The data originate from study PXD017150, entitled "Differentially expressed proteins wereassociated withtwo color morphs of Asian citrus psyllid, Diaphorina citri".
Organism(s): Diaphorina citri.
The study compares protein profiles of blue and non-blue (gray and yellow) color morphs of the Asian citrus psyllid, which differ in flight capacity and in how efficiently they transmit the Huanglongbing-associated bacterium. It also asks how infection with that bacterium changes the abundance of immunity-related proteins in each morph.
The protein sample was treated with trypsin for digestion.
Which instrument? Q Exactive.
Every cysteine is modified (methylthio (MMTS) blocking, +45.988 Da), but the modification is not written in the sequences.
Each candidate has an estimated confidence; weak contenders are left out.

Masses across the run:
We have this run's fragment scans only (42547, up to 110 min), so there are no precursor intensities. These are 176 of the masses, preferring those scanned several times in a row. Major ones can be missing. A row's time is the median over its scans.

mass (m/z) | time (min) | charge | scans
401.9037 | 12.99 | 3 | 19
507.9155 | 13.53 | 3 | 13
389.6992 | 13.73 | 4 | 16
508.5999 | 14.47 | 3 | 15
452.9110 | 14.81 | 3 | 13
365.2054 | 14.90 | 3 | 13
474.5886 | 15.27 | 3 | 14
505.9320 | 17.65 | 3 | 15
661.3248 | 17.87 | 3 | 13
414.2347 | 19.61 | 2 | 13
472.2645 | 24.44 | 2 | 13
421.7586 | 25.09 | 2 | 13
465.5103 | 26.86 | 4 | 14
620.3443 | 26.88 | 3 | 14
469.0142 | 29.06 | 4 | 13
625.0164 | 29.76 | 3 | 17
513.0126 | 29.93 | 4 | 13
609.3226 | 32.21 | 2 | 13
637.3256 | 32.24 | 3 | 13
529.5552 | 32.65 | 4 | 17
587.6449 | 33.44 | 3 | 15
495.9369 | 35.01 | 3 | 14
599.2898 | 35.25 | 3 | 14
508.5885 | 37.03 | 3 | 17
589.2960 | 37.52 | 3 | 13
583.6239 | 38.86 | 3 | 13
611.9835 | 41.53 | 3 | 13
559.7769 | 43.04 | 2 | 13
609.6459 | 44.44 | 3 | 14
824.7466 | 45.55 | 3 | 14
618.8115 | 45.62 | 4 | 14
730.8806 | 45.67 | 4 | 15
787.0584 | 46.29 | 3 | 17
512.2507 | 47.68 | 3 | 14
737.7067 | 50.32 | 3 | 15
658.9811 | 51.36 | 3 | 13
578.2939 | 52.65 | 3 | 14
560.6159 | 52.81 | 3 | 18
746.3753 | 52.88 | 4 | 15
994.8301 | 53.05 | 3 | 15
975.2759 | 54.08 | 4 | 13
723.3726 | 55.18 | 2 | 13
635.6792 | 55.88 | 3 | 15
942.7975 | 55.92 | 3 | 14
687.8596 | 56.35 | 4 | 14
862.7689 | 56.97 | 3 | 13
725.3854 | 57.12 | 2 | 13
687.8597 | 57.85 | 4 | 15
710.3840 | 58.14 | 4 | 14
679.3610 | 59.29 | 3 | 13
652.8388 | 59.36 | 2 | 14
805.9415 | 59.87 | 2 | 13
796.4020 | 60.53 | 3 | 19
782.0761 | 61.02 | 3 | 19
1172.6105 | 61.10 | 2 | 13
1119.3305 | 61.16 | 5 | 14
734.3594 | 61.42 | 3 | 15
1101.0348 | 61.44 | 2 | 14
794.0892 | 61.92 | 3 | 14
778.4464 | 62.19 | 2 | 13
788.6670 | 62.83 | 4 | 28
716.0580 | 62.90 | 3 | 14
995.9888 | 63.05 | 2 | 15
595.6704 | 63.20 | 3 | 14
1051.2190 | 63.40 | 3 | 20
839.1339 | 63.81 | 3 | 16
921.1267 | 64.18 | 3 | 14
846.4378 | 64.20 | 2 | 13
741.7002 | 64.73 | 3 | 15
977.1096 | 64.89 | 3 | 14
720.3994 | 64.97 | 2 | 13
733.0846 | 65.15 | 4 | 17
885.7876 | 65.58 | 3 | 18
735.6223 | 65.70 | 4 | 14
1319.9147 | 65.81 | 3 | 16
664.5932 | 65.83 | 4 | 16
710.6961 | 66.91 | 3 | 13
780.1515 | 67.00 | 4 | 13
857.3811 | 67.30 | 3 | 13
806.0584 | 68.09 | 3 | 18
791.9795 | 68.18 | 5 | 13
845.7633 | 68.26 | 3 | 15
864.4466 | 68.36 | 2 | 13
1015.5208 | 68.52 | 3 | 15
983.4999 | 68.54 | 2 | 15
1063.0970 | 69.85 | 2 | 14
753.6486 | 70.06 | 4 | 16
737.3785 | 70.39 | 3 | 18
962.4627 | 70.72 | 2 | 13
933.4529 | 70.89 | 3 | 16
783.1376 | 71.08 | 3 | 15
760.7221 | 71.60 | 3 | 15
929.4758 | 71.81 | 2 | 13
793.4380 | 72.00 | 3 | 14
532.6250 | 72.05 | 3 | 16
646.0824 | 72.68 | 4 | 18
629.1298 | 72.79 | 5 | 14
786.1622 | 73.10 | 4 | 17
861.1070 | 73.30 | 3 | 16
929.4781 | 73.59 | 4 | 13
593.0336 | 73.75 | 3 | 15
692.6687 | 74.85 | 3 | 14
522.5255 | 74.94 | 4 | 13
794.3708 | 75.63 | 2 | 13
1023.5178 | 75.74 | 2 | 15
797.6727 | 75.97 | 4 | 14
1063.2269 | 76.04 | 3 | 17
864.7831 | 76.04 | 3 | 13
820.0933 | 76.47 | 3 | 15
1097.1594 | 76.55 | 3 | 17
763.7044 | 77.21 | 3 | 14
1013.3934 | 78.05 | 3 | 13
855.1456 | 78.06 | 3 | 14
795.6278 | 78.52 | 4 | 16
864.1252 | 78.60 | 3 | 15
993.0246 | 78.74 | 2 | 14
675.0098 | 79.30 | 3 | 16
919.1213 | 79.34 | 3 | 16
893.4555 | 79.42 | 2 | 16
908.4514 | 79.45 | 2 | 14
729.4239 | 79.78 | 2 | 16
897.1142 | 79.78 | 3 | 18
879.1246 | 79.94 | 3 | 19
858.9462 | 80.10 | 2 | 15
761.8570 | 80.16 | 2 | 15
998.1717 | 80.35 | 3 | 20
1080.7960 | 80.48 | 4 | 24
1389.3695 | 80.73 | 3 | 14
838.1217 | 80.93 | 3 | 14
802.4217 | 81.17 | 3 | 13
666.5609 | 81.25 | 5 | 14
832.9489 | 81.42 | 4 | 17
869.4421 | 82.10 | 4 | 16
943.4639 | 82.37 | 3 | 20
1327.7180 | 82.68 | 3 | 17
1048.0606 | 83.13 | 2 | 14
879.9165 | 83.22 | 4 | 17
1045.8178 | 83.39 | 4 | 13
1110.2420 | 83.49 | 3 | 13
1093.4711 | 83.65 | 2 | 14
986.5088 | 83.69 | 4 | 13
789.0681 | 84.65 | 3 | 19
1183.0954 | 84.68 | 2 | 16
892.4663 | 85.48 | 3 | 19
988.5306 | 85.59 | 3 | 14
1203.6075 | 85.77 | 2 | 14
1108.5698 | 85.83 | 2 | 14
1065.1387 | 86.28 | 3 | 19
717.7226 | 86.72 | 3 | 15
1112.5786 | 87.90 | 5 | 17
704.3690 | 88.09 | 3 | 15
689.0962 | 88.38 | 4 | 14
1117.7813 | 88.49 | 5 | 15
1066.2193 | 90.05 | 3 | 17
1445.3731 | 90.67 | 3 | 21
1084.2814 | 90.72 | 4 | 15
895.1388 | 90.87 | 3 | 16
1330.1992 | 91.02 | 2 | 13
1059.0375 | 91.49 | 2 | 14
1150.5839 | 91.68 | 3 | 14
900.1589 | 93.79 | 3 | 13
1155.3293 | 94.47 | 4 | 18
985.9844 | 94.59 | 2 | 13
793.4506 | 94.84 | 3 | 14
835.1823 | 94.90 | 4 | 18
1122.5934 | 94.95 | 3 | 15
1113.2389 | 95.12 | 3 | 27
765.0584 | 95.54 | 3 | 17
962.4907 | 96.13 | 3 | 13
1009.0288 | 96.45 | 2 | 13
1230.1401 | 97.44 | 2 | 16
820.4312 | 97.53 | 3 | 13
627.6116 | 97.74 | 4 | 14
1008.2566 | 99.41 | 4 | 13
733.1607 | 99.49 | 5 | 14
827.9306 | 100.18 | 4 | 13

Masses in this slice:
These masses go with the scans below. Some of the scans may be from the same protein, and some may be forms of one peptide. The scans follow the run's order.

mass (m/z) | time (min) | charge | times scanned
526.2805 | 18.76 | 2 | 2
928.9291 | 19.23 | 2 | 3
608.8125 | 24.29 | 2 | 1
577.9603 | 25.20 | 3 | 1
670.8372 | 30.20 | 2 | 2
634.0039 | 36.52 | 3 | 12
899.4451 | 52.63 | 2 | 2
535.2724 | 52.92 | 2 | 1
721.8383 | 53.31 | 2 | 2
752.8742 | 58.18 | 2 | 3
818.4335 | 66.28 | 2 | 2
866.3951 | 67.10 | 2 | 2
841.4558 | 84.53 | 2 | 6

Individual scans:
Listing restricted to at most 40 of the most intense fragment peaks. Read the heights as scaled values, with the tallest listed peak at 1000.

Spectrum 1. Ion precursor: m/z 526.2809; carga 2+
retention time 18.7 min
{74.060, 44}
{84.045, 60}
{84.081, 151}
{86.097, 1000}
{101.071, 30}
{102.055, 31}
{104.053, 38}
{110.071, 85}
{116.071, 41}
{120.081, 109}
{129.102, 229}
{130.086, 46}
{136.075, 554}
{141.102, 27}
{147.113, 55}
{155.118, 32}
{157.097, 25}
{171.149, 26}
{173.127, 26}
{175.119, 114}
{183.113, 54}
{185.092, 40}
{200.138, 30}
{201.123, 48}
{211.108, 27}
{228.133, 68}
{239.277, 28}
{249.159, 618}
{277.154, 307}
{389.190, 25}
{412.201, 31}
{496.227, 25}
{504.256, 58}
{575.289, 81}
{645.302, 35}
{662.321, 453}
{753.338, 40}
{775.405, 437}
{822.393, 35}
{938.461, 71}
Fragment matches: 175.12 -> y1; 504.26 -> y5; 575.29 -> y6; 662.32 -> y7; 775.41 -> y8; 938.46 -> y9; 277.15 -> b2; 249.16 -> a2; 173.13 -> internal IS-28; 183.11 -> internal IS-18; 201.12 -> internal IS; 86.10 -> immonium L/I; 136.08 -> immonium Y
Proposed sequence: IYISANSGAR
Confidence: 99%

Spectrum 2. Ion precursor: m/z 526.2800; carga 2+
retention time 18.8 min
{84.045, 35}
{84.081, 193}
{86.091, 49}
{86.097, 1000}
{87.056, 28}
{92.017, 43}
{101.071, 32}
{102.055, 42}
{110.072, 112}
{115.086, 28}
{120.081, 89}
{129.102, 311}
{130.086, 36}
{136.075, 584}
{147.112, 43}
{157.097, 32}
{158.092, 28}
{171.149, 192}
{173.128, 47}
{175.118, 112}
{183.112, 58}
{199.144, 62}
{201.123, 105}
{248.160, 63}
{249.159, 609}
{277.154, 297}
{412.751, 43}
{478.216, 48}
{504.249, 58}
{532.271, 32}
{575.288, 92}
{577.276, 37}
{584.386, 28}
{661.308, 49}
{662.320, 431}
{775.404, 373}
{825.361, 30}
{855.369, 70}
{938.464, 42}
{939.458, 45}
The same precursor as scan 1 and at about the same time. Recurring here: that scan's b2, y1, y5, y6, y7, y8 and y9.
Fragment matches: 175.12 -> y1; 504.25 -> y5; 575.29 -> y6; 662.32 -> y7; 775.40 -> y8; 938.46 -> y9; 277.15 -> b2; 158.09 -> y1-17; 249.16 -> a2; 173.13 -> internal IS-28; 183.11 -> internal IS-18; 201.12 -> internal IS; 86.10 -> immonium L/I; 87.06 -> immonium N; 136.08 -> immonium Y
Proposed sequence: IYISANSGAR
Confidence: 99%

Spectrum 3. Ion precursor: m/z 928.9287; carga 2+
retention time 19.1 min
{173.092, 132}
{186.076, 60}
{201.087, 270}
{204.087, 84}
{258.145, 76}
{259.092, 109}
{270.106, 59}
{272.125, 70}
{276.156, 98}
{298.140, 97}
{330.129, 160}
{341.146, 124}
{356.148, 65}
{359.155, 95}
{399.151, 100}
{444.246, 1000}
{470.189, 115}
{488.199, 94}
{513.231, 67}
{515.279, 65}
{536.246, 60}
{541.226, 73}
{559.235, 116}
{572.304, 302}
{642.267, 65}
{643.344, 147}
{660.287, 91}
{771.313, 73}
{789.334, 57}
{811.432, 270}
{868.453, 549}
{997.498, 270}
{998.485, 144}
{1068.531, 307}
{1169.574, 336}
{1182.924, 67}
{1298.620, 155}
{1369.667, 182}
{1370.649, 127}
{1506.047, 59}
Fragment matches: 276.16 -> y2; 444.25 -> y4; 515.28 -> y5; 572.30 -> y6; 643.34 -> y7; 811.43 -> y9; 868.45 -> y10; 997.50 -> y11; 1068.53 -> y12; 1169.57 -> y13; 1298.62 -> y14; 1369.67 -> y15; 201.09 -> b2; 330.13 -> b3; 488.20 -> b5; 559.24 -> b6; 789.33 -> b8; 258.15 -> y2-18; 399.15 -> b4-18; 470.19 -> b5-18; 541.23 -> b6-18; 771.31 -> b8-18; 173.09 -> a2; 259.09 -> internal EE; 272.13 -> internal AAE; 298.14 -> internal PAE; 359.16 -> internal ESAA
Proposed sequence: AEESAAETAEGPAAGAPAEK
Confidence: 99%

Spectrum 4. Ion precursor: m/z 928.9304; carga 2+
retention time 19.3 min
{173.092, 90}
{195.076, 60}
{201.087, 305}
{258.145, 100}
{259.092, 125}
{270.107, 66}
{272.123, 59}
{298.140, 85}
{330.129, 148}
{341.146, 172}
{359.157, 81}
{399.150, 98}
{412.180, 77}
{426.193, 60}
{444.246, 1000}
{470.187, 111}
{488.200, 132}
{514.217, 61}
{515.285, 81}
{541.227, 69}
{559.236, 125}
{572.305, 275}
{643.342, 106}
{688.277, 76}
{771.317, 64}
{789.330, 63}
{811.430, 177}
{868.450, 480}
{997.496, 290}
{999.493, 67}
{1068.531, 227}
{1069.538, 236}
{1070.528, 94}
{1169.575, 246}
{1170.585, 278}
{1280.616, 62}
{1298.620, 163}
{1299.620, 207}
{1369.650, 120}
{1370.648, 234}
Same precursor as scan 3 and at about the same time. Shared peaks include scan 3's y7, y9, y10, y11, y12, y13, y14 and y15.
Fragment matches: 444.25 -> y4; 515.29 -> y5; 572.31 -> y6; 643.34 -> y7; 811.43 -> y9; 868.45 -> y10; 997.50 -> y11; 1068.53 -> y12; 1169.58 -> y13; 1298.62 -> y14; 1369.65 -> y15; 201.09 -> b2; 330.13 -> b3; 488.20 -> b5; 559.24 -> b6; 688.28 -> b7; 789.33 -> b8; 258.15 -> y2-18; 1280.62 -> y14-18; 399.15 -> b4-18; 470.19 -> b5-18; 541.23 -> b6-18; 771.32 -> b8-18; 173.09 -> a2; 259.09 -> internal EE; 272.12 -> internal AAE; 298.14 -> internal PAE; 359.16 -> internal ESAA; 1069.54 -> y12 M+1; 1170.59 -> y13 M+1; 1299.62 -> y14 M+1
Proposed sequence: AEESAAETAEGPAAGAPAEK
Confidence: 99%

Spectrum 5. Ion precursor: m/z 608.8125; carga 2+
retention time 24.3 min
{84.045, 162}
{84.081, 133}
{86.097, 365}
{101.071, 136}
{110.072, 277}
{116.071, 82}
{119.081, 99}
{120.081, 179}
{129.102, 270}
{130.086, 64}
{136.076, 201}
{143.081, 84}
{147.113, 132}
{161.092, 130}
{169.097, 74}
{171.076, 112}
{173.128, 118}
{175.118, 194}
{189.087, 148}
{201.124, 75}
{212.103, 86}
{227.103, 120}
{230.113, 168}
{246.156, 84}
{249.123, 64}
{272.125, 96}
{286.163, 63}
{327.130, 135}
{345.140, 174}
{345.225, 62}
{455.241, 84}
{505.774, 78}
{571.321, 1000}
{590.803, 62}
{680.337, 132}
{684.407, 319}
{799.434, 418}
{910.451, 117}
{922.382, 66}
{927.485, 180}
Fragment matches: 175.12 -> y1; 246.16 -> y2; 345.23 -> y3; 571.32 -> y5; 286.16 -> y5^2+; 684.41 -> y6; 799.43 -> y7; 927.49 -> y8; 189.09 -> b2; 910.45 -> y8-17; 455.24 -> y8-18^2+; 505.77 -> y9-18^2+; 171.08 -> b2-18; 272.13 -> b3-18; 161.09 -> a2; 212.10 -> internal TQ-18; 227.10 -> internal PE; 230.11 -> internal TQ; 327.13 -> internal TQD-18; 345.14 -> internal TQD; 84.05 -> immonium E-18; 86.10 -> immonium L/I; 101.07 -> immonium Q
Proposed sequence: TSTQDIPEVAR
Confidence: 99%

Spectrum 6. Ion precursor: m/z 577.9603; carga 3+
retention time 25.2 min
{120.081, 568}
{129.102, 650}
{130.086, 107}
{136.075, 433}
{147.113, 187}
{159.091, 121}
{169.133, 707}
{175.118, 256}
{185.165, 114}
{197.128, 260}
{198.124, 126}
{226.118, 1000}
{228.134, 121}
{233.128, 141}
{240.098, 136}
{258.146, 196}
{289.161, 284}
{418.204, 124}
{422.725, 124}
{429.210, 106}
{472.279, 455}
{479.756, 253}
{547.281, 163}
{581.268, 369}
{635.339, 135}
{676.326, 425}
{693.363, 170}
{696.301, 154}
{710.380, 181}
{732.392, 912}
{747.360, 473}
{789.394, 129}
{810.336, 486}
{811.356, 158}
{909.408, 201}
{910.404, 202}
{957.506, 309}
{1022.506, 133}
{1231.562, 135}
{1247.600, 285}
Fragment matches: 175.12 -> y1; 289.16 -> y3; 418.20 -> y4; 581.27 -> y5; 696.30 -> y6; 810.34 -> y7; 909.41 -> y8; 1247.60 -> y11; 228.13 -> b2; 710.38 -> b6; 693.36 -> b6-17; 136.08 -> immonium Y; 910.40 -> y8 M+1
Proposed sequence: INEKPQIVNDYEGGR
Confidence: 99%

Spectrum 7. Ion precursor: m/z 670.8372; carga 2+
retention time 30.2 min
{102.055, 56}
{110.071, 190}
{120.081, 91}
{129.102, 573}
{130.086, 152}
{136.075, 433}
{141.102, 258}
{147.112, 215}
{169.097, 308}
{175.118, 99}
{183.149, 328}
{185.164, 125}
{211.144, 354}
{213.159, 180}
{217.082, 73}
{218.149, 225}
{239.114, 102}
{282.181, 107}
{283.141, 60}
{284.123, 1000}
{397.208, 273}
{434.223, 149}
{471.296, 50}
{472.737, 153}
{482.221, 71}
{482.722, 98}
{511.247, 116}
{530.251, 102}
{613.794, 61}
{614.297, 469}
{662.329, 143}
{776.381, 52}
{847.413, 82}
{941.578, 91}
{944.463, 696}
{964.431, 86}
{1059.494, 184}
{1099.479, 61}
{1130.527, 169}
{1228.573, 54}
Fragment matches: 147.11 -> y1; 218.15 -> y2; 434.22 -> y4; 662.33 -> y6; 776.38 -> y7; 847.41 -> y8; 944.46 -> y9; 472.74 -> y9^2+; 1059.49 -> y10; 530.25 -> y10^2+; 1130.53 -> y11; 614.30 -> y12^2+; 211.14 -> b2; 282.18 -> b3; 397.21 -> b4; 129.10 -> y1-18; 130.09 -> y1-17; 183.15 -> a2; 141.10 -> internal PA-28; 169.10 -> internal PA; 217.08 -> internal SE; 283.14 -> internal PAN; 284.12 -> internal PAD; 511.25 -> internal PANLD; 102.06 -> immonium E
Proposed sequence: LPADPANLDSEAK
Confidence: 99%

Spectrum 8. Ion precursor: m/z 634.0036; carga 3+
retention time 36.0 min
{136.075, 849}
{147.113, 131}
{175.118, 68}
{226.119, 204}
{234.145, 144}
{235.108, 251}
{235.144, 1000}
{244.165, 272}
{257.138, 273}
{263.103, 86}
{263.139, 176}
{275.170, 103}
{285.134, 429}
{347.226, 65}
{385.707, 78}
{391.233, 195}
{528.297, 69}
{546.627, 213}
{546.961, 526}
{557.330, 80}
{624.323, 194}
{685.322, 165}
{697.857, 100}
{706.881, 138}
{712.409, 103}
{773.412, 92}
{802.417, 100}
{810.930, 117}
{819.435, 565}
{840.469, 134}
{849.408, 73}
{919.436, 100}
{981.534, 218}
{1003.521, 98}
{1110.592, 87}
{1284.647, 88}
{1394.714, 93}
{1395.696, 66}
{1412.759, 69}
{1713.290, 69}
Fragment matches: none made
Proposed sequence: no reliable match

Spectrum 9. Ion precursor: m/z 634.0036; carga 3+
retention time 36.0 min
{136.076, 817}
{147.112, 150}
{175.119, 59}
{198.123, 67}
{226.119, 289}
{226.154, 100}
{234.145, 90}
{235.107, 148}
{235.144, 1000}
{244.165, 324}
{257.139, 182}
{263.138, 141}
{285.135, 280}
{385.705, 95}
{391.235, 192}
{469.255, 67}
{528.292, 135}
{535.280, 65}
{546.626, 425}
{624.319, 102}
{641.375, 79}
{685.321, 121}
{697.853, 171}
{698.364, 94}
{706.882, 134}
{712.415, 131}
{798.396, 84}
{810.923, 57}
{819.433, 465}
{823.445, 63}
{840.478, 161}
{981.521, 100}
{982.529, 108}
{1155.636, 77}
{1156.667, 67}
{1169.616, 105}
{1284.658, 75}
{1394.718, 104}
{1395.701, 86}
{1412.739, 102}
Fragment matches: none made
Proposed sequence: no reliable match

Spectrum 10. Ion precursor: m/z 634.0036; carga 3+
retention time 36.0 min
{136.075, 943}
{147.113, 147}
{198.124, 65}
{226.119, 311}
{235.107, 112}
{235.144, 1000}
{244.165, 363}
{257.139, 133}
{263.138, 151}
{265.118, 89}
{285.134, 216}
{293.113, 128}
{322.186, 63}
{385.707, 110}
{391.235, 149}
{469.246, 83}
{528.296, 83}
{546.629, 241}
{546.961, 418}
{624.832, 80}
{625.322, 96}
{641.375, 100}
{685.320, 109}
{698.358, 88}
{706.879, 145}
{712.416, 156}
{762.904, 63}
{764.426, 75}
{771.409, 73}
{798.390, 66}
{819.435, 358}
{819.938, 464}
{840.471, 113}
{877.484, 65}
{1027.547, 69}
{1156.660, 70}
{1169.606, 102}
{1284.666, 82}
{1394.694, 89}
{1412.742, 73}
Fragment matches: none made
Proposed sequence: unassigned

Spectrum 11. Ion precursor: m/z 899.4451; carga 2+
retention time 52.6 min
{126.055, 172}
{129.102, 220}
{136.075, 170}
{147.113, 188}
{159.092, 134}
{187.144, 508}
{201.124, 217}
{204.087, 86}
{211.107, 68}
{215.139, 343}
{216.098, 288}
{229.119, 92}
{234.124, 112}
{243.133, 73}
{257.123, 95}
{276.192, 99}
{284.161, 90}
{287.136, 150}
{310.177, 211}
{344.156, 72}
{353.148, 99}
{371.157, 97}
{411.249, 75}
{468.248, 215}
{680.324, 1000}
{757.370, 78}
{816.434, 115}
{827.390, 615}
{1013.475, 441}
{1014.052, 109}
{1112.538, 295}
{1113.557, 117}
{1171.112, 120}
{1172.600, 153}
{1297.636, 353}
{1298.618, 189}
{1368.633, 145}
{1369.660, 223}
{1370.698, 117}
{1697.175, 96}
Fragment matches: 147.11 -> y1; 310.18 -> y2; 468.25 -> y4; 680.32 -> y6; 827.39 -> y7; 1013.48 -> y8; 1112.54 -> y9; 1297.64 -> y11; 1368.63 -> y12; 215.14 -> b2; 129.10 -> y1-18; 284.16 -> b3-18; 187.14 -> a2; 201.12 -> internal LS; 216.10 -> internal SQ; 257.12 -> internal QAG; 287.14 -> internal SQA; 344.16 -> internal SQAG; 371.16 -> internal PDSA; 136.08 -> immonium Y; 159.09 -> immonium W
Proposed sequence: TLSQAGQVWFPDSAYK
Confidence: 99%

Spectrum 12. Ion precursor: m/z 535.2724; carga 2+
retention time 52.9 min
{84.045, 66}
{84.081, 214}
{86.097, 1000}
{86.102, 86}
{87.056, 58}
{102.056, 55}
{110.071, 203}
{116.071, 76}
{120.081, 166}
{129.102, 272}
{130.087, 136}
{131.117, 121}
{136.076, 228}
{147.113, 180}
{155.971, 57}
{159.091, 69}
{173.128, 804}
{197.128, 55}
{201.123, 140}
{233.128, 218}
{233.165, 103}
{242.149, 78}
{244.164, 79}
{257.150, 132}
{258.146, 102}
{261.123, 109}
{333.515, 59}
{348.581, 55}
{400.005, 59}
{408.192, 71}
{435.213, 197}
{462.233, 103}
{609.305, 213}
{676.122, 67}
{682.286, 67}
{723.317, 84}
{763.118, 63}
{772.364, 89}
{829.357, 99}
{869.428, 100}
Fragment matches: 147.11 -> y1; 462.23 -> y3; 609.31 -> y4; 772.36 -> y5; 869.43 -> y6; 435.21 -> y6^2+; 201.12 -> b2; 129.10 -> y1-18; 130.09 -> y1-17; 258.15 -> y2-18; 173.13 -> a2; 233.13 -> internal PY-28; 261.12 -> internal PY; 408.19 -> internal PYF; 723.32 -> internal PYFWE; 84.05 -> immonium E-18; 84.08 -> immonium K-17; 86.10 -> immonium L/I; 102.06 -> immonium E; 120.08 -> immonium F; 136.08 -> immonium Y; 159.09 -> immonium W
Proposed sequence: SIPYFWEK
Confidence: 99%

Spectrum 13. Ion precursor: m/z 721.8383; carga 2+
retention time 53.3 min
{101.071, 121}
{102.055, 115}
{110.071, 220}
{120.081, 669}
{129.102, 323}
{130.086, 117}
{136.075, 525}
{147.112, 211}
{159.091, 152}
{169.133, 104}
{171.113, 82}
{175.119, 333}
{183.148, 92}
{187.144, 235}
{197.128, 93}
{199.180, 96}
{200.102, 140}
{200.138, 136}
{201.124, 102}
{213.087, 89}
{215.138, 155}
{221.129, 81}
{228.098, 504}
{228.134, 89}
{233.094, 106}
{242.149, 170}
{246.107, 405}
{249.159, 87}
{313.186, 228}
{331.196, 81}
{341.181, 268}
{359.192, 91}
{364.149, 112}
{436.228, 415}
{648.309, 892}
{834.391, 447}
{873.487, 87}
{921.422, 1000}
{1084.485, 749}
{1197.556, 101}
Fragment matches: 175.12 -> y1; 436.23 -> y3; 648.31 -> y5; 834.39 -> y6; 921.42 -> y7; 1084.49 -> y8; 1197.56 -> y9; 246.11 -> b3; 359.19 -> b4; 228.10 -> b3-18; 341.18 -> b4-18; 331.20 -> a4; 187.14 -> internal TL-28; 197.13 -> internal TL-18; 213.09 -> internal PD; 215.14 -> internal TL; 120.08 -> immonium F; 136.08 -> immonium Y; 159.09 -> immonium W
Proposed sequence: SGTLYSWPDNFR
Confidence: 99%

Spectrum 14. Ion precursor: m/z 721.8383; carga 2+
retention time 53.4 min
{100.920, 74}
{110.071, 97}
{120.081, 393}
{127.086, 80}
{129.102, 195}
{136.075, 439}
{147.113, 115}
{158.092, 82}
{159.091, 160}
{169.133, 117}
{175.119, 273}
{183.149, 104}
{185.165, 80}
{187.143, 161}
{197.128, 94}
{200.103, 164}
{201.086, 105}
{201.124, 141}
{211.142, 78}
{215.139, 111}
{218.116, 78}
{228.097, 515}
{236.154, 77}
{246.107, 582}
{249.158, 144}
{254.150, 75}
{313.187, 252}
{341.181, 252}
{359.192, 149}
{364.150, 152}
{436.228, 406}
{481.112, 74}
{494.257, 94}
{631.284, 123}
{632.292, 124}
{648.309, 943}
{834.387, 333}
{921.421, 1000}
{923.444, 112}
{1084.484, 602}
The same precursor as scan 13 and at about the same time. Recurring here: scan 13's b3, b4, y1, y3, y5, y6, y7 and y8.
Fragment matches: 175.12 -> y1; 436.23 -> y3; 648.31 -> y5; 834.39 -> y6; 921.42 -> y7; 1084.48 -> y8; 246.11 -> b3; 359.19 -> b4; 158.09 -> y1-17; 631.28 -> y5-17; 228.10 -> b3-18; 341.18 -> b4-18; 218.12 -> a3; 187.14 -> internal TL-28; 197.13 -> internal TL-18; 215.14 -> internal TL; 120.08 -> immonium F; 136.08 -> immonium Y; 159.09 -> immonium W
Proposed sequence: SGTLYSWPDNFR
Confidence: 99%

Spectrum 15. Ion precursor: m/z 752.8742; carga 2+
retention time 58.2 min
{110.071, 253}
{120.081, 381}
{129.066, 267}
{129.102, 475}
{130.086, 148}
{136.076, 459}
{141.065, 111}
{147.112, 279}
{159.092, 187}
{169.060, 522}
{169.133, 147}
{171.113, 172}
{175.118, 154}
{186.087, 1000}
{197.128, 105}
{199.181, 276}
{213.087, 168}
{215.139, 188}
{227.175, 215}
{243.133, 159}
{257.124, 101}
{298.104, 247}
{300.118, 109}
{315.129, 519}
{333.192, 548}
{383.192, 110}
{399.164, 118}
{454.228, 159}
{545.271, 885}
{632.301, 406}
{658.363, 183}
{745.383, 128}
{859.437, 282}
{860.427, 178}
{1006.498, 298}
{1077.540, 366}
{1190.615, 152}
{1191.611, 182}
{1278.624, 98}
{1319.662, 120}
Fragment matches: 147.11 -> y1; 333.19 -> y2; 545.27 -> y4; 632.30 -> y5; 745.38 -> y6; 859.44 -> y7; 1006.50 -> y8; 1077.54 -> y9; 1190.62 -> y10; 1319.66 -> y11; 186.09 -> b2; 315.13 -> b3; 129.10 -> y1-18; 130.09 -> y1-17; 169.06 -> b2-17; 298.10 -> b3-17; 213.09 -> internal PD; 215.14 -> internal EL-28; 243.13 -> internal EL; 300.12 -> internal SPD; 399.16 -> internal PDW; 120.08 -> immonium F; 159.09 -> immonium W; 1191.61 -> y10 M+1
Proposed sequence: GQELAFNLSPDWK
Confidence: 99%

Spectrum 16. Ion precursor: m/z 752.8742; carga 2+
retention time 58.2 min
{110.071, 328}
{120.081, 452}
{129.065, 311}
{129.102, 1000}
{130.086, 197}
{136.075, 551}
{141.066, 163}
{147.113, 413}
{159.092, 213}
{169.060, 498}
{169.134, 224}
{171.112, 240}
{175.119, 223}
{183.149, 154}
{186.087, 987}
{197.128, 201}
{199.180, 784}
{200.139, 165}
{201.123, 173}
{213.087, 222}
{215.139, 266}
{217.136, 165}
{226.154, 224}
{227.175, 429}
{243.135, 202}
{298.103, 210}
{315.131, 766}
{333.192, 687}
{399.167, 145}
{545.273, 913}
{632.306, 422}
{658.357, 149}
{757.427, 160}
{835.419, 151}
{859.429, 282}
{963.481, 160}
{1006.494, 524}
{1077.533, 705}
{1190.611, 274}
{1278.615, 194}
Same precursor as scan 15 and at about the same time. Shared peaks include that scan's y1, y2, y4, y5, y7, y8, y9 and y10.
Fragment matches: 147.11 -> y1; 333.19 -> y2; 545.27 -> y4; 632.31 -> y5; 859.43 -> y7; 1006.49 -> y8; 1077.53 -> y9; 1190.61 -> y10; 186.09 -> b2; 315.13 -> b3; 129.10 -> y1-18; 130.09 -> y1-17; 169.06 -> b2-17; 298.10 -> b3-17; 201.12 -> internal LS; 213.09 -> internal PD; 215.14 -> internal EL-28; 243.14 -> internal EL; 399.17 -> internal PDW; 120.08 -> immonium F; 159.09 -> immonium W
Proposed sequence: GQELAFNLSPDWK
Confidence: 99%

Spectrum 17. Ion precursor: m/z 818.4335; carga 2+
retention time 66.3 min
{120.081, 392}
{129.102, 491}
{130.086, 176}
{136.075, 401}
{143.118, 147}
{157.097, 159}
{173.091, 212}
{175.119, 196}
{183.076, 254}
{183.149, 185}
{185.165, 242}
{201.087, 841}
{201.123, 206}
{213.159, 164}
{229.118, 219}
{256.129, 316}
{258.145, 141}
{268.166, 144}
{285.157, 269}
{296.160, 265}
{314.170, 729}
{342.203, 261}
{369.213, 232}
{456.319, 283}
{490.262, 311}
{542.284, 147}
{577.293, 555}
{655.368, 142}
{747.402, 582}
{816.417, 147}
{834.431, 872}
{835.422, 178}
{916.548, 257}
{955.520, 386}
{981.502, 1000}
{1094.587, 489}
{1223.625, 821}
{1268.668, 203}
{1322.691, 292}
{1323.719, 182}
Fragment matches: 490.26 -> y4; 577.29 -> y5; 747.40 -> y7; 834.43 -> y8; 981.50 -> y9; 1094.59 -> y10; 1223.63 -> y11; 1322.69 -> y12; 201.09 -> b2; 314.17 -> b3; 542.28 -> b5; 655.37 -> b6; 129.10 -> y1-18; 130.09 -> y1-17; 258.15 -> y2-17; 816.42 -> y8-18; 183.08 -> b2-18; 296.16 -> b3-18; 173.09 -> a2; 185.17 -> internal LV-28; 201.12 -> internal LS; 213.16 -> internal LV; 229.12 -> internal VE; 342.20 -> internal LVE; 120.08 -> immonium F
Proposed sequence: EALVELFSGLSSQQK
Confidence: 99%

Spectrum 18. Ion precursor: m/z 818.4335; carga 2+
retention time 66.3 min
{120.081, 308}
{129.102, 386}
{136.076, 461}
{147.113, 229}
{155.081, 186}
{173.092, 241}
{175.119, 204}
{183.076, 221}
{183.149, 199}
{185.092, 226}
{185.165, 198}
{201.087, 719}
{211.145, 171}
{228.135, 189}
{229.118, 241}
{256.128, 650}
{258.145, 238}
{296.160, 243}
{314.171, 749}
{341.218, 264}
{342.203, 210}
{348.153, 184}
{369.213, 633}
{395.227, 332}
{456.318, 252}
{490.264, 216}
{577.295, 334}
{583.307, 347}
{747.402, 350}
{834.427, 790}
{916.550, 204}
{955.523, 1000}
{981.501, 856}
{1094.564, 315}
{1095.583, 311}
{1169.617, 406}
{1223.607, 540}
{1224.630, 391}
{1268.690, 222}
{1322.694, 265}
Same precursor as scan 17 and at about the same time. Shared peaks include that scan's b2, b3, y4, y5, y7, y8, y9 and y12.
Fragment matches: 147.11 -> y1; 490.26 -> y4; 577.30 -> y5; 747.40 -> y7; 834.43 -> y8; 981.50 -> y9; 1322.69 -> y12; 201.09 -> b2; 314.17 -> b3; 129.10 -> y1-18; 258.15 -> y2-17; 183.08 -> b2-18; 296.16 -> b3-18; 395.23 -> b4-18; 173.09 -> a2; 229.12 -> internal VE; 342.20 -> internal LVE; 120.08 -> immonium F
Proposed sequence: EALVELFSGLSSQQK
Confidence: 99%

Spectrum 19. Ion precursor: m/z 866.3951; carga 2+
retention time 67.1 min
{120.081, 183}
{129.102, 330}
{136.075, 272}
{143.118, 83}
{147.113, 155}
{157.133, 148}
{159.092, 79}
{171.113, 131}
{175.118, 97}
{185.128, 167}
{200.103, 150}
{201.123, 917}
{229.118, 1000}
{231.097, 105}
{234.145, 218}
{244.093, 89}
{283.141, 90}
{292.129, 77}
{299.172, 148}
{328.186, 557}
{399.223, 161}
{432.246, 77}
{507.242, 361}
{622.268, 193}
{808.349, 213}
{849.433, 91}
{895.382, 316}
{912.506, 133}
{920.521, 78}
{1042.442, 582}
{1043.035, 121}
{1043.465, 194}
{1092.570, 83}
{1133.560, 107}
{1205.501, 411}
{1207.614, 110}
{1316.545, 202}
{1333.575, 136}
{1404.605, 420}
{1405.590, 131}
Fragment matches: 147.11 -> y1; 234.15 -> y2; 507.24 -> y5; 622.27 -> y6; 808.35 -> y7; 895.38 -> y8; 1042.44 -> y9; 1205.50 -> y10; 1333.58 -> y11; 1404.61 -> y12; 229.12 -> b2; 328.19 -> b3; 399.22 -> b4; 129.10 -> y1-18; 1316.55 -> y11-17; 201.12 -> a2; 143.12 -> internal VA-28; 171.11 -> internal VA; 200.10 -> internal AQ; 292.13 -> internal QY; 299.17 -> internal VAQ; 120.08 -> immonium F; 136.08 -> immonium Y; 159.09 -> immonium W
Proposed sequence: N(deam)LVAQYFSWDGTDSK
Confidence: 95%

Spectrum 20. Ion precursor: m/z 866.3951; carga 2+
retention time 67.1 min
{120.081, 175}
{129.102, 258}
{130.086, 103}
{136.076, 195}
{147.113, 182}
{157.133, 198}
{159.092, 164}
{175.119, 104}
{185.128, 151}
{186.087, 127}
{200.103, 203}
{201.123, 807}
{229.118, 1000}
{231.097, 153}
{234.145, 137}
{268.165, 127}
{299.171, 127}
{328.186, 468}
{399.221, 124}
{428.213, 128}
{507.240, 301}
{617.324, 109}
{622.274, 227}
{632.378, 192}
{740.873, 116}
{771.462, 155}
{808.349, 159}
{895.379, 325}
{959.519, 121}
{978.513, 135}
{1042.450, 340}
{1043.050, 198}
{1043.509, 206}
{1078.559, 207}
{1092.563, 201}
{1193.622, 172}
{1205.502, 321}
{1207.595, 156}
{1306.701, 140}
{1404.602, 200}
The same precursor as scan 19 and at about the same time. The peaks in common include scan 19's y2, y5, y6, y7, y8, y9, y10 and y12.
Fragment matches: 147.11 -> y1; 234.15 -> y2; 507.24 -> y5; 622.27 -> y6; 808.35 -> y7; 895.38 -> y8; 1042.45 -> y9; 1205.50 -> y10; 1404.60 -> y12; 229.12 -> b2; 328.19 -> b3; 399.22 -> b4; 129.10 -> y1-18; 130.09 -> y1-17; 201.12 -> a2; 200.10 -> internal AQ; 299.17 -> internal VAQ; 120.08 -> immonium F; 136.08 -> immonium Y; 159.09 -> immonium W
Proposed sequence: N(deam)LVAQYFSWDGTDSK
Confidence: 98%

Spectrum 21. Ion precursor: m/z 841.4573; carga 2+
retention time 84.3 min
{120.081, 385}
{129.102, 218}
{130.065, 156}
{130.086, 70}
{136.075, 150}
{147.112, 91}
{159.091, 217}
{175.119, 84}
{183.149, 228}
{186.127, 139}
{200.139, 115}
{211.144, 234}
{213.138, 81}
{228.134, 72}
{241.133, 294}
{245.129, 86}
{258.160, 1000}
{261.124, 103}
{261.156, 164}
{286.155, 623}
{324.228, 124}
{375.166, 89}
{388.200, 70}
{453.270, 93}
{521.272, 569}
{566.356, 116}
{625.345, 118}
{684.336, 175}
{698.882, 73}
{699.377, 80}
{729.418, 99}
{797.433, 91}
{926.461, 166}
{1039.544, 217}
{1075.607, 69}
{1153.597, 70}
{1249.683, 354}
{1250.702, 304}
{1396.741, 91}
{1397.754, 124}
Fragment matches: 147.11 -> y1; 261.16 -> y2; 521.27 -> y4; 684.34 -> y5; 926.46 -> y7; 1039.54 -> y8; 1249.68 -> y10; 625.35 -> y10^2+; 1396.74 -> y11; 698.88 -> y11^2+; 286.16 -> b2; 129.10 -> y1-18; 130.09 -> y1-17; 258.16 -> a2; 183.15 -> internal PI-28; 211.14 -> internal PI; 245.13 -> internal FP; 261.12 -> internal YP; 324.23 -> internal PIL; 375.17 -> internal PYN; 453.27 -> internal PILE; 566.36 -> internal PILEI; 729.42 -> internal PILEIY; 120.08 -> immonium F; 136.08 -> immonium Y; 159.09 -> immonium W; 1397.75 -> y11 M+1
Proposed sequence: WVFPILEIYPYNK
Confidence: 99%

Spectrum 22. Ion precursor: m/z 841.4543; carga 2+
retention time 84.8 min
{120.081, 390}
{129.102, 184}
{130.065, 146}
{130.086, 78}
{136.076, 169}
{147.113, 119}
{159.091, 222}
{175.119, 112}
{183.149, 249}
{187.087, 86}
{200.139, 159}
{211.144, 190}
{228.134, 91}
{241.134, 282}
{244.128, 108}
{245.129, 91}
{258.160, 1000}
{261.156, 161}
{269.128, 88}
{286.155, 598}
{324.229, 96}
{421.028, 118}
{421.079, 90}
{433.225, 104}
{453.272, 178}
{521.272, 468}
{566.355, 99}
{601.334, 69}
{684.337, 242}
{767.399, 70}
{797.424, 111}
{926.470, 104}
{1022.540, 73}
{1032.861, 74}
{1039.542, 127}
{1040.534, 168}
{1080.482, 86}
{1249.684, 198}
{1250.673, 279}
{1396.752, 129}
The same precursor as scan 21. Shared peaks include that scan's y1, y2, y4, y5, y7, y8, y10 and y11.
Fragment matches: 147.11 -> y1; 261.16 -> y2; 521.27 -> y4; 684.34 -> y5; 797.42 -> y6; 926.47 -> y7; 1039.54 -> y8; 1249.68 -> y10; 1396.75 -> y11; 286.16 -> b2; 433.23 -> b3; 129.10 -> y1-18; 130.09 -> y1-17; 244.13 -> y2-17; 258.16 -> a2; 183.15 -> internal PI-28; 211.14 -> internal PI; 245.13 -> internal FP; 324.23 -> internal PIL; 453.27 -> internal PILE; 566.36 -> internal PILEI; 120.08 -> immonium F; 136.08 -> immonium Y; 159.09 -> immonium W
Proposed sequence: WVFPILEIYPYNK
Confidence: 99%

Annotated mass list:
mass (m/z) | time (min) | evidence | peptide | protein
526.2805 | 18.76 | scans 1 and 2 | IYISANSGAR | LOW QUALITY PROTEIN: acetyl-CoA carboxylase 1-like (A0A3Q0INZ3)
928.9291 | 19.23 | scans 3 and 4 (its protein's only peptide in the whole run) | AEESAAETAEGPAAGAPAEK | Flightin (A0A1S3D116) (rests on one peptide)
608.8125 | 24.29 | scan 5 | TSTQDIPEVAR | LOW QUALITY PROTEIN: acetyl-CoA carboxylase 1-like (A0A3Q0INZ3)
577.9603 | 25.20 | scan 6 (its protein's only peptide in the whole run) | INEKPQIVNDYEGGR | Endothelial differentiation-related factor 1 homolog (A0A1S3D8M3) (rests on one peptide)
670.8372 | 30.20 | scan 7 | LPADPANLDSEAK | LOW QUALITY PROTEIN: acetyl-CoA carboxylase 1-like (A0A3Q0INZ3)
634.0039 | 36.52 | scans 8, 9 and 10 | unassigned | -
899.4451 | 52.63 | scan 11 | TLSQAGQVWFPDSAYK | LOW QUALITY PROTEIN: acetyl-CoA carboxylase 1-like (A0A3Q0INZ3)
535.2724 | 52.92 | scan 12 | SIPYFWEK | eEF-1B gamma (A0A1S3DDF0)
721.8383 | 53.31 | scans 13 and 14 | SGTLYSWPDNFR | eEF-1B gamma (A0A1S3DDF0)
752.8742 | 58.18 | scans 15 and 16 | GQELAFNLSPDWK | eEF-1B gamma (A0A1S3DDF0)
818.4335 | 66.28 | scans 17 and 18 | EALVELFSGLSSQQK | LOW QUALITY PROTEIN: acetyl-CoA carboxylase 1-like (A0A3Q0INZ3)
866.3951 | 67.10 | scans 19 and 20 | N(deam)LVAQYFSWDGTDSK | eEF-1B gamma (A0A1S3DDF0)
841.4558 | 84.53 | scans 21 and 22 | WVFPILEIYPYNK | eEF-1B gamma (A0A1S3DDF0)

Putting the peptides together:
- Scans 1, 2, 5, 7, 11, 17 and 18: 5 peptides of LOW QUALITY PROTEIN: acetyl-CoA carboxylase 1-like (LOC103507248, A0A3Q0INZ3). These scans cover residues 1899-1908, 2182-2210 and 2492-2517 of its 3513 residues.
- Scans 12, 13, 14, 15, 16, 19, 20, 21 and 22: 5 peptides of eEF-1B gamma (LOC103515599, A0A1S3DDF0). These scans cover residues 4-15, 111-123, 293-300, 366-378 and 398-412 of its 423 residues.